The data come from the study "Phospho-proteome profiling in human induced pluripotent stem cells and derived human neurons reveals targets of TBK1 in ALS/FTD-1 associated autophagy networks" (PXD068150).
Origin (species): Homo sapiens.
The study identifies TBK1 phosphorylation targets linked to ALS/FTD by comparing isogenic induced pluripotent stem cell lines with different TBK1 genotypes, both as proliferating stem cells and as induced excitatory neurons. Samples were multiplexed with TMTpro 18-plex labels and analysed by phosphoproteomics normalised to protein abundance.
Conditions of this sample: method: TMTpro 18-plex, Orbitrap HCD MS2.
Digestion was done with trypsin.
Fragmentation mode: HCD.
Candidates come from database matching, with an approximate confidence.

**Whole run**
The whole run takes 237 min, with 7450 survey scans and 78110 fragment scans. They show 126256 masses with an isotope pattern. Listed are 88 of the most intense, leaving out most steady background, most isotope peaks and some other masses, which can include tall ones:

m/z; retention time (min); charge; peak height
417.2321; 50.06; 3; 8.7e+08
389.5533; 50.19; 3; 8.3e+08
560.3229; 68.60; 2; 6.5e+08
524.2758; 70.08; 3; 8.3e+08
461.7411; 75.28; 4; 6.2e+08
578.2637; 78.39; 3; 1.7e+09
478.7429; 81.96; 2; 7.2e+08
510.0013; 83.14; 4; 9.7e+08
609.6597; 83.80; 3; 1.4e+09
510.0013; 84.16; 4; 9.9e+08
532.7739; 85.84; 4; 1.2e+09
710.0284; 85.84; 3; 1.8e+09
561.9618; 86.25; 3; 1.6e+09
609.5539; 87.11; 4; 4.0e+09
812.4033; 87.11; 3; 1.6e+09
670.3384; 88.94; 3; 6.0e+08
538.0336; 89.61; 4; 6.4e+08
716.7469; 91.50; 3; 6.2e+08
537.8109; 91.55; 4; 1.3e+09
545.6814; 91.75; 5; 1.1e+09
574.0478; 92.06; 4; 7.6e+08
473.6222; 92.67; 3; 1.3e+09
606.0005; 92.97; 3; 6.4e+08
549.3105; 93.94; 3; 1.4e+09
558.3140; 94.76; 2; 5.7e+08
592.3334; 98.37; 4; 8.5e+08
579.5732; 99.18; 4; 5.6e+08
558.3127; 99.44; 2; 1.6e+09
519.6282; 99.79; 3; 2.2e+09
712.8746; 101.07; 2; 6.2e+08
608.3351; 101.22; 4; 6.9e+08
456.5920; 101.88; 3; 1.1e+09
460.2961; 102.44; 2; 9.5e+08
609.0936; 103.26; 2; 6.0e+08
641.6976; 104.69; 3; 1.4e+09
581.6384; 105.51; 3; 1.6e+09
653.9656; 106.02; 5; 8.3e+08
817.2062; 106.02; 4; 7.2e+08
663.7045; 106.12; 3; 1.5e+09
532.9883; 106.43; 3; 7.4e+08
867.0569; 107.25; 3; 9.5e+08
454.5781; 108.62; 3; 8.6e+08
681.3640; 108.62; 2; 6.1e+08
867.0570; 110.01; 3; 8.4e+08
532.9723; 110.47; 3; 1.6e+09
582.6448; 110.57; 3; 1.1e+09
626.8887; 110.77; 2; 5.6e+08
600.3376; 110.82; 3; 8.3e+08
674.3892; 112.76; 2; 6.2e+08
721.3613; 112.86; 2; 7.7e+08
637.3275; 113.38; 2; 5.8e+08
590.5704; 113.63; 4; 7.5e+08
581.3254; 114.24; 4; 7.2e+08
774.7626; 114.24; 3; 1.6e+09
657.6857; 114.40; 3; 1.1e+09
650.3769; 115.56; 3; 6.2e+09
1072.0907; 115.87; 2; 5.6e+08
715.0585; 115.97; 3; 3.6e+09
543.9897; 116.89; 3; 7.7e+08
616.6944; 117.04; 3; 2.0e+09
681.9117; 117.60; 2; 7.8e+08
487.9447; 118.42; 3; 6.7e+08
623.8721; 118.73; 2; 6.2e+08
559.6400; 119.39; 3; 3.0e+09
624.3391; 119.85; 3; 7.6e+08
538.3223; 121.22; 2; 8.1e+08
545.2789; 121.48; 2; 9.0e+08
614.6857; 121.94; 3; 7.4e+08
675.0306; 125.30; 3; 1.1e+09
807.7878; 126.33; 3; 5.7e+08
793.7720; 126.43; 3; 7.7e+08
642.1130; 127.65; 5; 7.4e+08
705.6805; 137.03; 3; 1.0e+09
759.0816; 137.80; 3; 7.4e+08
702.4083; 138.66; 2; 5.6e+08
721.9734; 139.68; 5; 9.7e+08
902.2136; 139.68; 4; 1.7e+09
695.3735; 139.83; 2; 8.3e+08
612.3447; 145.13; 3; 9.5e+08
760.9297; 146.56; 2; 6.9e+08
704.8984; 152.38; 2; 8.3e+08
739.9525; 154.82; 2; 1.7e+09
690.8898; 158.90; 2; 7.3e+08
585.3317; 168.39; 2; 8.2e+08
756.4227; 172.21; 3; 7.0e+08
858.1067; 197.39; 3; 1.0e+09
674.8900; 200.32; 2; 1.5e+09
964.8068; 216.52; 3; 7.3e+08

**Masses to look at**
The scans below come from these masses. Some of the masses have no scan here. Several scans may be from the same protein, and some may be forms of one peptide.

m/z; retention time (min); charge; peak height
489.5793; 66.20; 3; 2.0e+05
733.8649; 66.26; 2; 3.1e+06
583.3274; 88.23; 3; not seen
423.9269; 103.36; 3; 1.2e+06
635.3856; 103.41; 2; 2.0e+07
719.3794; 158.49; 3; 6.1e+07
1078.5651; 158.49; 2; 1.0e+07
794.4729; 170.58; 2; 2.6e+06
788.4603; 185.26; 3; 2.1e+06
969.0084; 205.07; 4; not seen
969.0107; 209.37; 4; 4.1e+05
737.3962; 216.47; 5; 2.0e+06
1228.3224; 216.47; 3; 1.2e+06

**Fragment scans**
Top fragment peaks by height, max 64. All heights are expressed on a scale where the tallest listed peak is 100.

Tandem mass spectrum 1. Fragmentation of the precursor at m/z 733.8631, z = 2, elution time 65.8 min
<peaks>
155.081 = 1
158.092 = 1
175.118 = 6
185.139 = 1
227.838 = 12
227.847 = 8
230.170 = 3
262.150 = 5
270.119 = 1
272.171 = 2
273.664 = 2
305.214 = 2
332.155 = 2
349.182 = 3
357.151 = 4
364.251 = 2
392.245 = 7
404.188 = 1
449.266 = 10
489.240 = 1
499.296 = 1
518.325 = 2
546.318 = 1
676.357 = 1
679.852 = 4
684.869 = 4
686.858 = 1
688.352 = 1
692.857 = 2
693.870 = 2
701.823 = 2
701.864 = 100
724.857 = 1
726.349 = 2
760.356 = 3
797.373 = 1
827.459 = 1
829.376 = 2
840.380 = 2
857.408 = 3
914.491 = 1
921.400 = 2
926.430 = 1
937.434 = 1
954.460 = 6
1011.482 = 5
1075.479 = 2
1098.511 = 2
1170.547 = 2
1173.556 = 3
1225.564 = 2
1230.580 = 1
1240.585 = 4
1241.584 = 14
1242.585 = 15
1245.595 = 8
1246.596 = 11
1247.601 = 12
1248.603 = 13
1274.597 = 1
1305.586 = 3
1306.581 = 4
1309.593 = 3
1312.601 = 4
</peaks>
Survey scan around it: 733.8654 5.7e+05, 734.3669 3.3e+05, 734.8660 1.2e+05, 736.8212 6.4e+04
Fragment ions: precursor-CH4SO++ 701.86; b2+ 449.27; b1+ 392.25; y10-CH4SO+ 954.46; y1+ 175.12; y11-CH4SO+ 1011.48; y2+ 262.15; y8-CH4SO+ 760.36; y9-CH4SO+ 857.41; y3+ 349.18; y11+ 1075.48; tag ion 305.21; a1+ 364.25; y3-NH3+ 332.16; a3+ 518.33; y9+ 921.40; y1-NH3+ 158.09; b11-H2O+ 1274.60; b6+ 827.46; y5-CH4SO+ 489.24; b3+ 546.32; b7+ 914.49; precursor-H2O++ 724.86
Leading candidate: [+304.2071]-SGPPPSSGM[+15.9949]SSR
Chance of being right: 90%
From: RNA-binding protein 12 (RBM12, Q9NTZ6)

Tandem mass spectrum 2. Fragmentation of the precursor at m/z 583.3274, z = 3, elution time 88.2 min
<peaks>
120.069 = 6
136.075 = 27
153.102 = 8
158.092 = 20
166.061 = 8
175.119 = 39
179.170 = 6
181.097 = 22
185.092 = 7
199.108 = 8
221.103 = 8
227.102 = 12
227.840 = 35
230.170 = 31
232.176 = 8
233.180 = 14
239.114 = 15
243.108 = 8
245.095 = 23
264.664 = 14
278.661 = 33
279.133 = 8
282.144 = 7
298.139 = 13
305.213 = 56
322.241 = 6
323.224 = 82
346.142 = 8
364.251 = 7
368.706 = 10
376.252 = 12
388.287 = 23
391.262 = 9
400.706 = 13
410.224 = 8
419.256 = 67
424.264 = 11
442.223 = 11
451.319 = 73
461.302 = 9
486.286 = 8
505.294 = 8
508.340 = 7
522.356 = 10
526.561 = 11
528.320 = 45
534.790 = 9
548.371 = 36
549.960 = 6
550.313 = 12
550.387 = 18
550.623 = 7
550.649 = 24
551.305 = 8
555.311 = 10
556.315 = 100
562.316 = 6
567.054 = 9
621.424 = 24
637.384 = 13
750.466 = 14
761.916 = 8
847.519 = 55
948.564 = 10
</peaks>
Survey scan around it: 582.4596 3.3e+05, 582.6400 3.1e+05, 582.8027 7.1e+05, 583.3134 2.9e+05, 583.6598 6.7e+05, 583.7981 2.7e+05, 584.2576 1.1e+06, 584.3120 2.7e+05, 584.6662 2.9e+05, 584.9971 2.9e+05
Fragment ions: b2+ 556.32; y1+ 451.32; b1+ 419.26; tag ion 305.21; y5+ 847.52; a2+ 528.32; b2++ 278.66; y3+ 621.42; y2+ 550.39; y4+ 750.47; b4++ 400.71; int PEA 298.14; b5-H2O++ 442.22; y5++ 424.26; y6+ 948.56; a1+ 391.26; int PM[+15.9949]T 346.14
Leading candidate: [+304.2071]-NHPM[+15.9949]TPEAVK[+304.2071]
Chance of being right: 99%
From: Peroxisomal multifunctional enzyme type 2 (HSD17B4, P51659)

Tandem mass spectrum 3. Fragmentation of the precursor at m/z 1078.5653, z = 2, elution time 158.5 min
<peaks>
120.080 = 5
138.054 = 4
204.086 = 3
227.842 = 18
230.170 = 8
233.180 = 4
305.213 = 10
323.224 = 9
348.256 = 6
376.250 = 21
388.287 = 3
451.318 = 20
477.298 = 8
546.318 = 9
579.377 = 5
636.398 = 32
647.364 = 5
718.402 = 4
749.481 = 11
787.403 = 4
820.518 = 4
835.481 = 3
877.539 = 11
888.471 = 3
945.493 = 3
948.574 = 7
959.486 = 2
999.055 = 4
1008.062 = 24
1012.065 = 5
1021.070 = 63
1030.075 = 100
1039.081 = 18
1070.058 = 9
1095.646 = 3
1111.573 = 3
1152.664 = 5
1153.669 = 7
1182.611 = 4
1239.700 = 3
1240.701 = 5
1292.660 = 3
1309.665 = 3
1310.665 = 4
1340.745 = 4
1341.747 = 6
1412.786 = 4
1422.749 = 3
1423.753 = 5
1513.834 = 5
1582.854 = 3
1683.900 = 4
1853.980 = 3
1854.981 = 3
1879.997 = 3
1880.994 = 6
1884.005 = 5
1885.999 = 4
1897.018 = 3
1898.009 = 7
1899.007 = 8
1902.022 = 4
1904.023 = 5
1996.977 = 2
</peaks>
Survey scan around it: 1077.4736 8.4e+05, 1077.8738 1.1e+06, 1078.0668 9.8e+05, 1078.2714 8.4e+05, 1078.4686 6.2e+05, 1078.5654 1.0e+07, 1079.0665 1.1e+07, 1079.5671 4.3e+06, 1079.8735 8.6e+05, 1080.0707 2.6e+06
Fragment ions: y3+ 636.40; b1+ 376.25; y1+ 451.32; y6+ 877.54; y4+ 749.48; tag ion 305.21; b3-H3PO4+ 546.32; precursor-NH3++ 1070.06; b2+ 477.30; y7+ 948.57; y9+ isotope 1153.67; a1+ 348.26; y11+ isotope 1341.75; b4-H3PO4+ 647.36; b13-H3PO4+ isotope 1423.75; Imm-F 120.08; y2+ 579.38; y9+ 1152.66; b5-H3PO4+ 718.40; y11+ 1340.75; y5+ 820.52; b12-H3PO4+ isotope 1310.67; b13-H3PO4+ 1422.75; y8+ 1095.65; y10+ 1239.70; b12-H3PO4+ 1309.67
Leading candidate: [+304.2071]-ATS[+79.9663]TATSGFAGAIGQK[+304.2071]
Chance of being right: 80%
Lower-ranked matches: [+304.2071]-ATST[+79.9663]ATSGFAGAIGQK[+304.2071] (20%)
From: Peroxisomal multifunctional enzyme type 2 (HSD17B4, P51659)

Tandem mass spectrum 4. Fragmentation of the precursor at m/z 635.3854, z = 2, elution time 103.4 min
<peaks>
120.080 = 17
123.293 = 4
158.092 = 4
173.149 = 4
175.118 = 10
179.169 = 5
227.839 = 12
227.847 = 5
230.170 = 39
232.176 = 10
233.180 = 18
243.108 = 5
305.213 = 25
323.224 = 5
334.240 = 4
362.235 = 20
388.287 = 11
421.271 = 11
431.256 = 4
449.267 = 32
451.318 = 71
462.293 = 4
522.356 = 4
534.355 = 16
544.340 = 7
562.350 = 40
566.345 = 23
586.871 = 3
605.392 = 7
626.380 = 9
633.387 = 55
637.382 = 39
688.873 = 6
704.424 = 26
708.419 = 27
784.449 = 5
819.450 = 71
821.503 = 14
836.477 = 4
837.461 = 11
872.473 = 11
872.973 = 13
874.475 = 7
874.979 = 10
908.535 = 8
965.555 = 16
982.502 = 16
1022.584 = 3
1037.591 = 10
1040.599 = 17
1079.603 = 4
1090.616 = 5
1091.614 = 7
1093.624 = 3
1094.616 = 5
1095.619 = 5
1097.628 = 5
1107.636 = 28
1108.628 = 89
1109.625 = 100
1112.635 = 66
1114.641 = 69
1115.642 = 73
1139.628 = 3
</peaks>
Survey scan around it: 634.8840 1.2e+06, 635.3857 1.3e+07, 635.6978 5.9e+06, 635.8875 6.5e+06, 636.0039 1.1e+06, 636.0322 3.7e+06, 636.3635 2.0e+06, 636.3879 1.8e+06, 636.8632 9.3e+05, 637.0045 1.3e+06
Fragment ions: b6+ 819.45; y1+ 451.32; b4+ 633.39; b3+ 562.35; y3+ 637.38; b2+ 449.27; y4+ 708.42; b5+ 704.42; tag ion 305.21; y2+ 566.35; b1+ 362.24; a3+ 534.36; y5+ 821.50; a2+ 421.27; precursor-H2O++ 626.38; y6+ 908.54; b3-H2O+ 544.34; a4+ 605.39; a1+ 334.24; b2-H2O+ 431.26
Leading candidate: [+304.2071]-GSLAADK[+304.2071]
Chance of being right: 99%
From: Peroxisomal multifunctional enzyme type 2 (HSD17B4, P51659)

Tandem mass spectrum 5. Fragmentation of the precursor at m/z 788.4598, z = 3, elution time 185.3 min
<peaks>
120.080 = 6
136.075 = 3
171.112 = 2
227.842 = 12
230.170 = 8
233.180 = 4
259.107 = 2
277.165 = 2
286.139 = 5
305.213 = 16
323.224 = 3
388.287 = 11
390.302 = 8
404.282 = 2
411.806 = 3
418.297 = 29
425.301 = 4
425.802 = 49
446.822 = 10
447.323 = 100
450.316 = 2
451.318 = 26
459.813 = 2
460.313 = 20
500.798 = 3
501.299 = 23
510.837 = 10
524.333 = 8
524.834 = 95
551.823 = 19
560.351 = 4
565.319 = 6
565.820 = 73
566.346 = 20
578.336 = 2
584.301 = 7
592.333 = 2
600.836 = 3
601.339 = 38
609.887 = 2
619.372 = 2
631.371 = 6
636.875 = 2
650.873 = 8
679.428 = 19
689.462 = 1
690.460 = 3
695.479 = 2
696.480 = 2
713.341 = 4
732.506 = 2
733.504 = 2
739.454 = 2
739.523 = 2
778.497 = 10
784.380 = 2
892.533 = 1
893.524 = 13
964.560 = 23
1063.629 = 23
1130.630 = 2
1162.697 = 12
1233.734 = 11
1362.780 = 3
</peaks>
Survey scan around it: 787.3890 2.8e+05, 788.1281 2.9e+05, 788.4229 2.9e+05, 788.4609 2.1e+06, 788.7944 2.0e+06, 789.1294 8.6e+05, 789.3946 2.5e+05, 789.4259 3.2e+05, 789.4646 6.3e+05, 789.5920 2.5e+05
Fragment ions: b4++ 565.82; b2++ 425.80; b5++ 601.34; b1+ 418.30; y1+ 451.32; y7+ 1063.63; b3++ 501.30; y6+ 964.56; y2+ 566.35; y3+ 679.43; tag ion 305.21; y5+ 893.52; y8+ 1162.70; y9+ 1233.73; y4+ 778.50; a1+ 390.30; b6++ 650.87; int K[+304.2071]C[+47.9847] 584.30; int VAD 286.14; int K[+304.2071]C[+47.9847]E 713.34; y10+ 1362.78; int K[+304.2071]C[+47.9847]EA 784.38; b5-H2O++ 592.33; int AV 171.11; b4+ 1130.63
Leading candidate: [+304.2071]-LK[+304.2071]C[+47.9847]EAVVADVLDK[+304.2071]
Chance of being right: 90%
From: Peroxisomal multifunctional enzyme type 2 (HSD17B4, P51659)

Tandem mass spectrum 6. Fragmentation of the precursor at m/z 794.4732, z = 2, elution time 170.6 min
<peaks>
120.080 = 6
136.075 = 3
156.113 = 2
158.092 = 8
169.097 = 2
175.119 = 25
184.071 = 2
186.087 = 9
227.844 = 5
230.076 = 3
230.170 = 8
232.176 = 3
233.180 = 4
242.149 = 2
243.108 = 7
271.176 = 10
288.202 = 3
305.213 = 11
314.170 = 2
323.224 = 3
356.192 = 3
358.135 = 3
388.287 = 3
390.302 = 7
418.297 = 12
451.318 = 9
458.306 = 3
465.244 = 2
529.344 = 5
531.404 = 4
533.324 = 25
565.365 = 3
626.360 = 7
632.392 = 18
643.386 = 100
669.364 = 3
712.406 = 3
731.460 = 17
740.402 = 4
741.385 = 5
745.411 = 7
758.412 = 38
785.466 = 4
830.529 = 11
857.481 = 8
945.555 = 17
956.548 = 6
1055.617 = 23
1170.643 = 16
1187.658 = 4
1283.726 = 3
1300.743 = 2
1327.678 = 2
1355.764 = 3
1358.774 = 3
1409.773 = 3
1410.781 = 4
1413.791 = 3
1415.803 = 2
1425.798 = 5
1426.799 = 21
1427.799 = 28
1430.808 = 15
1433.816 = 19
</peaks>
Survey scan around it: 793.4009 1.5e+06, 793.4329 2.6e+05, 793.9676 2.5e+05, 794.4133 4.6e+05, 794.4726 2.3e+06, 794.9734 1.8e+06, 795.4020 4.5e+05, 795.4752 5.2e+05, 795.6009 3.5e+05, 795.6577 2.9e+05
Fragment ions: y6+ 643.39; y7+ 758.41; y1+ 175.12; b2+ 533.32; y10+ 1055.62; b3+ 632.39; b4+ 731.46; b6+ 945.56; y11+ 1170.64; b1+ 418.30; b5+ 830.53; tag ion 305.21; y2-NH3+ 271.18; int NA 186.09; y1-NH3+ 158.09; y8+ 857.48; int NAG 243.11; y6-NH3+ 626.36; a1+ 390.30; y9+ 956.55; y5+ 529.34; y7-NH3+ 741.39; b9+ 1187.66; precursor-H2O++ 785.47; int NAGI 356.19; y4+ 458.31; int N[+0.9840]N 230.08; int N[+0.9840]NAG 358.14; y2+ 288.20; int DVV 314.17; b10+ 1300.74; int AGI 242.15
Leading candidate: [+304.2071]-IDVVVN[+0.9840]NAGILR
Chance of being right: 99%
From: Peroxisomal multifunctional enzyme type 2 (HSD17B4, P51659)

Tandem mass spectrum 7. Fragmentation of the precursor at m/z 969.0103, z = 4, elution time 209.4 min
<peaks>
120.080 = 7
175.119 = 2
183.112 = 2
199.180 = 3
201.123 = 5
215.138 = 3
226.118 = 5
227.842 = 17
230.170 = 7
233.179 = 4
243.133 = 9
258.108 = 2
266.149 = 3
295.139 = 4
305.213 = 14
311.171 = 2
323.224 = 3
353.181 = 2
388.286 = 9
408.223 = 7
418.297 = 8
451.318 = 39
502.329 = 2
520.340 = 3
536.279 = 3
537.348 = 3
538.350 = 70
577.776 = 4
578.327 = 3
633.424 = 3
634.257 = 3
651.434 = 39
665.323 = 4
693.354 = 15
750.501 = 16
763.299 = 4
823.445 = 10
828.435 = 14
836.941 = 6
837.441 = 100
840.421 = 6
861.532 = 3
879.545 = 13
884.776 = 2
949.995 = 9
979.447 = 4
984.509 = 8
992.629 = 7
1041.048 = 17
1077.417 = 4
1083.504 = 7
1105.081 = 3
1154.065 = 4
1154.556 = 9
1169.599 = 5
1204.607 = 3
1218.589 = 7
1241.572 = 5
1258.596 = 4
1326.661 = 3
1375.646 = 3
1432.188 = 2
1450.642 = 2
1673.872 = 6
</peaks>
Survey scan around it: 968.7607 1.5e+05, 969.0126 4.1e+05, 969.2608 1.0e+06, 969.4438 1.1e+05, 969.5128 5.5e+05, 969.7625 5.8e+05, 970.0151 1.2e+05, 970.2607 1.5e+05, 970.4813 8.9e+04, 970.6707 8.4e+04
Fragment ions: b9++ 837.44; y2+ 538.35; y1+ 451.32; y3+ 651.43; b13-H3PO4++ 1041.05; y4+ 750.50; b3+ 693.35; tag ion 305.21; b9-H2O++ 828.44; y5+ 879.55; b11++ 950.00; int IE 243.13; b14++ isotope 1154.56; b1+ 418.30; b12-H3PO4++ 984.51; y6+ 992.63; b15++ 1218.59; Imm-F 120.08; b6+ 1083.50; b4+ 840.42; b9+ 1673.87; int PQ 226.12; int SI 201.12; b15-H3PO4++ 1169.60; b8+ 1241.57; b14++ 1154.07; int PQS[+79.9663]IQE 763.30; y2-H2O+ 520.34; y5-H2O+ 861.53; b2+ 578.33; b14-H3PO4++ 1105.08; b19-H2O++ 1375.65; y3-H2O+ 633.42; int PQS[+79.9663]IQ 634.26; int IE-CO 215.14; int SI-H2O 183.11; b20-H2O++ 1432.19; int QE 258.11
Leading candidate: [+304.2071]-IC[+57.0215]DFENASK[+304.2071]PQS[+79.9663]IQESTGSIIEVLSK[+304.2071]
Chance of being right: 99%
From: Peroxisomal multifunctional enzyme type 2 (HSD17B4, P51659)

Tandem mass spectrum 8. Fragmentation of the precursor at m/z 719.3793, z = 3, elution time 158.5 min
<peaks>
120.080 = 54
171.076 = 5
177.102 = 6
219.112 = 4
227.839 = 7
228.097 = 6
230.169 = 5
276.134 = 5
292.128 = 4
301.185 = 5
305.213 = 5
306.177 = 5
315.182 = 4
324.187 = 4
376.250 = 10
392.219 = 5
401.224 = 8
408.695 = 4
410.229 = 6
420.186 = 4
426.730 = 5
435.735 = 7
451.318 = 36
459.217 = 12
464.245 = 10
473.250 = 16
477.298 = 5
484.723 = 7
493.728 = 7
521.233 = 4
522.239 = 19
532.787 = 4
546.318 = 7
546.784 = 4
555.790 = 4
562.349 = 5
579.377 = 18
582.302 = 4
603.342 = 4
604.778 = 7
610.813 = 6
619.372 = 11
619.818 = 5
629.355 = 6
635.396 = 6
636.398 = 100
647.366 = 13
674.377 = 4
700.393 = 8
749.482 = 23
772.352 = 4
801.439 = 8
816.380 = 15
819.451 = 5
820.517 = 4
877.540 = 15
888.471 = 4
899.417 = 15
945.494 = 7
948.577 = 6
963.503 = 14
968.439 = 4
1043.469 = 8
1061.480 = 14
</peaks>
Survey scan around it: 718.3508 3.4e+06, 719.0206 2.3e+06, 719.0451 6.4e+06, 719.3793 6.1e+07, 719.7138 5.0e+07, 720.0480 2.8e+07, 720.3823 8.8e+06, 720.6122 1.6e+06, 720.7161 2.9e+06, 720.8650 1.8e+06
Fragment ions: y3+ 636.40; Imm-F 120.08; y1+ 451.32; y4+ 749.48; y2+ 579.38; y6+ 877.54; b5+ 816.38; b6-H2O+ 899.42; b8+ 1061.48; b8-H3PO4+ 963.50; b4-H3PO4+ 647.37; y3-NH3+ 619.37; b1+ 376.25; b8-H2O+ 1043.47; b3-H3PO4+ 546.32; y7+ 948.58; int GFA 276.13; y2-NH3+ 562.35; tag ion 305.21; b6-H3PO4+ 819.45; b2+ 477.30; int SGF 292.13; int FA 219.11; y5+ 820.52
Leading candidate: [+304.2071]-ATS[+79.9663]TATSGFAGAIGQK[+304.2071]
Chance of being right: 85%
Lower-ranked matches: [+304.2071]-ATST[+79.9663]ATSGFAGAIGQK[+304.2071] (10%)
From: Peroxisomal multifunctional enzyme type 2 (HSD17B4, P51659)

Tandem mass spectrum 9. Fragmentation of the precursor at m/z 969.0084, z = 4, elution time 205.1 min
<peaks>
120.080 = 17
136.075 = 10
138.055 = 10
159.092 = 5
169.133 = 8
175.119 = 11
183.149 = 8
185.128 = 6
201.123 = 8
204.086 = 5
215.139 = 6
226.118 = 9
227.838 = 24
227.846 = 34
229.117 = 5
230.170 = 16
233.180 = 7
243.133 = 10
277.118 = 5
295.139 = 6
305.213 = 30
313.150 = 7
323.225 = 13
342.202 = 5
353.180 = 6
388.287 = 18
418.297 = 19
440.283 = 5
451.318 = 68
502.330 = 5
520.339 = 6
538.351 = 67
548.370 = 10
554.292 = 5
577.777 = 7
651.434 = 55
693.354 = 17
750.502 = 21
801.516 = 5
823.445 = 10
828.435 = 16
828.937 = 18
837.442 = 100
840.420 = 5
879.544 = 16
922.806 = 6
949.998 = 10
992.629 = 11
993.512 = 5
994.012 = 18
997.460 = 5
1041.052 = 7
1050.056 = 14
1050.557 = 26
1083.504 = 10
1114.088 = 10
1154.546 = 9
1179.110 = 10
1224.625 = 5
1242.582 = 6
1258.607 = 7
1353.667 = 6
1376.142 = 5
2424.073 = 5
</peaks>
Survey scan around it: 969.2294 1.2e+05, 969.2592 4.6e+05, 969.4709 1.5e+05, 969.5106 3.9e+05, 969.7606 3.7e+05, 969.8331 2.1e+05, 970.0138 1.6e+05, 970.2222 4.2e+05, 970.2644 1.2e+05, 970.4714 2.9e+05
Fragment ions: b9++ 837.44; y1+ 451.32; y2+ 538.35; y3+ 651.43; tag ion 305.21; b13++ isotope 1050.56; y4+ 750.50; b1+ 418.30; b9-H2O++ isotope 828.94; Imm-F 120.08; b3+ 693.35; b9-H2O++ 828.44; y5+ 879.54; b13++ 1050.06; y6+ 992.63; int IE 243.13; b11++ 950.00; b14++ 1114.09; b6+ 1083.50; b7+ 1154.55; int PQ 226.12; int SI 201.12; b13-H2O++ 1041.05; int PQS 313.15; y2-H2O+ 520.34; int PQS-H2O 295.14; int IE-CO 215.14; int IEV 342.20; b19-NH3++ 1376.14; int PQSIQ 554.29; b12++ 993.51; b4+ 840.42; int EV 229.12; int FE 277.12
Leading candidate: [+304.2071]-IC[+57.0215]DFENASK[+304.2071]PQSIQES[+79.9663]TGSIIEVLSK[+304.2071]
Chance of being right: 40%
Lower-ranked matches: [+304.2071]-IC[+57.0215]DFENASK[+304.2071]PQSIQESTGS[+79.9663]IIEVLSK[+304.2071] (35%); [+304.2071]-IC[+57.0215]DFENASK[+304.2071]PQSIQEST[+79.9663]GSIIEVLSK[+304.2071] (20%)
From: Peroxisomal multifunctional enzyme type 2 (HSD17B4, P51659)

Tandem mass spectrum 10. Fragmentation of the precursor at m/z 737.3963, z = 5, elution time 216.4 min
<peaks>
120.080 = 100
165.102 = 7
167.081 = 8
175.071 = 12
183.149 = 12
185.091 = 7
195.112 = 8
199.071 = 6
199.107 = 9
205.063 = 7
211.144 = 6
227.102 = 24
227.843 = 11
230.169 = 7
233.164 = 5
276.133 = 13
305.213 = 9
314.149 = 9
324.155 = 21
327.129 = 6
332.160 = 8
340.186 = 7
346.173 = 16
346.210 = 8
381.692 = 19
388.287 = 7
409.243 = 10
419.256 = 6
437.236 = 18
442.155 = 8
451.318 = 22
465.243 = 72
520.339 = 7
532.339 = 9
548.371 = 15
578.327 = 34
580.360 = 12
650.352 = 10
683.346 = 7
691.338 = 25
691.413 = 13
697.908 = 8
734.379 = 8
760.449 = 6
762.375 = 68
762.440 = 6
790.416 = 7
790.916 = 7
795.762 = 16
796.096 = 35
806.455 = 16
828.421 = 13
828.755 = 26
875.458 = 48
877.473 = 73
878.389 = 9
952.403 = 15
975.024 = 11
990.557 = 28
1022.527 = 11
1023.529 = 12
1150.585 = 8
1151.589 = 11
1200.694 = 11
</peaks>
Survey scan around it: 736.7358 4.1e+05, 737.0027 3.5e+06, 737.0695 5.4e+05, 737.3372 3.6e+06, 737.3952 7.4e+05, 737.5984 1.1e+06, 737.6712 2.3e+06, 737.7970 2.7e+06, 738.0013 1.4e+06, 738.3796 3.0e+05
Fragment ions: b5+ 877.47; b1+ 465.24; b2+ 578.33; b6+ 990.56; y17+++ isotope 828.76; y1+ 451.32; int PPE 324.16; int LPPE 437.24; y4+ 806.46; b3+ 691.41; y17+++ 828.42; y2+ 580.36; b8+ 1200.69; y13-H3PO4++ 975.02; tag ion 305.21; y7-H3PO4++ 697.91; int PGGDD 442.16; int PEL 340.19; b4+ 762.44; int PGGD 327.13
Leading candidate: [+304.2071]-C[+57.0215]LLADLPLPPELPGGDDLSK[+304.2071]S[+79.9663]PEEK[+304.2071]
Chance of being right: 80%
Lower-ranked matches: [+304.2071]-C[+57.0215]LLADLPLPPELPGGDDLS[+79.9663]K[+304.2071]SPEEK[+304.2071] (15%)
From: Cyclin-dependent kinase 13 (CDK13, Q14004)

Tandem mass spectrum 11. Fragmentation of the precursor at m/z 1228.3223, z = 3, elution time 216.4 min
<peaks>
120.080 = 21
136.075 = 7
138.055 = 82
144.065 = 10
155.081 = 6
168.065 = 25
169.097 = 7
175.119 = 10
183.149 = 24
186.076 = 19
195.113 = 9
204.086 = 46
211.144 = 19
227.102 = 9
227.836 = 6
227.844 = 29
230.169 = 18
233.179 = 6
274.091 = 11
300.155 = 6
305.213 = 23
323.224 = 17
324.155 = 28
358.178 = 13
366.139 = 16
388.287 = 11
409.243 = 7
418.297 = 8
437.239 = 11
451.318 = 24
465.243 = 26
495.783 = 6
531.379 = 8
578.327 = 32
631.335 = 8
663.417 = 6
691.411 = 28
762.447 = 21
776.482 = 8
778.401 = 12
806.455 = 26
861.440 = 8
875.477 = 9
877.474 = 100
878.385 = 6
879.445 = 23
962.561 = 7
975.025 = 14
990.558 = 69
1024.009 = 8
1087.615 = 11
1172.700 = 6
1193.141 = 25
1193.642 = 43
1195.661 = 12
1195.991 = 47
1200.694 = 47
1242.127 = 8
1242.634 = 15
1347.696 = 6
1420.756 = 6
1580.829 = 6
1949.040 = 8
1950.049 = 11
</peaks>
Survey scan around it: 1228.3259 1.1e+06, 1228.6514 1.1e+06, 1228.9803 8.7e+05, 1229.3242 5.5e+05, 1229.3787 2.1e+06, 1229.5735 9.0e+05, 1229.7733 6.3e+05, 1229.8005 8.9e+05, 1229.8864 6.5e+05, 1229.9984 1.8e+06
Fragment ions: b5+ 877.47; b6+ 990.56; precursor-H3PO4+++ isotope 1195.99; b8+ 1200.69; y17-H3PO4++ isotope 1193.64; b2+ 578.33; b3+ 691.41; int PPE 324.16; y4+ 806.46; b1+ 465.24; y17-H3PO4++ 1193.14; y1+ 451.32; tag ion 305.21; b4+ 762.45; y17++ isotope 1242.63; y13-H3PO4++ 975.03; precursor-H3PO4+++ 1195.66; b7+ 1087.62; y13-H3PO4+ isotope 1950.05; int LPPE 437.24; y5-H3PO4+ 875.48; y17++ 1242.13; y13-H3PO4+ 1949.04; y13++ 1024.01; a6+ 962.56; int LAD 300.16; a3+ 663.42; a8+ 1172.70
Leading candidate: [+304.2071]-C[+57.0215]LLADLPLPPELPGGDDLSK[+304.2071]S[+79.9663]PEEK[+304.2071]
Chance of being right: 90%
Lower-ranked matches: [+304.2071]-C[+57.0215]LLADLPLPPELPGGDDLS[+79.9663]K[+304.2071]SPEEK[+304.2071] (5%)
From: Cyclin-dependent kinase 13 (CDK13, Q14004)

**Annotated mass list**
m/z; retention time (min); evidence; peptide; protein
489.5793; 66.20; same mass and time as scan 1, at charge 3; [+304.2071]-SGPPPSSGM[+15.9949]SSR; RBM12
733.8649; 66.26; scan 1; [+304.2071]-SGPPPSSGM[+15.9949]SSR; RBM12
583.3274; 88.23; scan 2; [+304.2071]-NHPM[+15.9949]TPEAVK[+304.2071]; HSD17B4
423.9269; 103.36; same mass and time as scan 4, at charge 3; [+304.2071]-GSLAADK[+304.2071]; HSD17B4
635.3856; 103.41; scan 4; [+304.2071]-GSLAADK[+304.2071]; HSD17B4
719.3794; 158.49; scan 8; [+304.2071]-ATS[+79.9663]TATSGFAGAIGQK[+304.2071] (site uncertain); HSD17B4
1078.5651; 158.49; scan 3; [+304.2071]-ATS[+79.9663]TATSGFAGAIGQK[+304.2071] (site uncertain); HSD17B4
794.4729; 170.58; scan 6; [+304.2071]-IDVVVN[+0.9840]NAGILR; HSD17B4
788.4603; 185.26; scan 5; [+304.2071]-LK[+304.2071]C[+47.9847]EAVVADVLDK[+304.2071]; HSD17B4
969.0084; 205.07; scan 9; [+304.2071]-IC[+57.0215]DFENASK[+304.2071]PQSIQES[+79.9663]TGSIIEVLSK[+304.2071] (site uncertain); HSD17B4
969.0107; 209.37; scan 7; [+304.2071]-IC[+57.0215]DFENASK[+304.2071]PQS[+79.9663]IQESTGSIIEVLSK[+304.2071]; HSD17B4
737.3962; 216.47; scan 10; [+304.2071]-C[+57.0215]LLADLPLPPELPGGDDLSK[+304.2071]S[+79.9663]PEEK[+304.2071] (site uncertain); CDK13
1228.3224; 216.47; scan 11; [+304.2071]-C[+57.0215]LLADLPLPPELPGGDDLSK[+304.2071]S[+79.9663]PEEK[+304.2071] (site uncertain); CDK13

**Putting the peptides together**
- Scans 2, 3, 4, 5, 6, 7, 8 and 9: 6 peptides of Peroxisomal multifunctional enzyme type 2 (HSD17B4, P51659). These scans cover residues 51-57, 93-104, 261-270, 276-301, 316-331 and 423-435 of its 736 residues.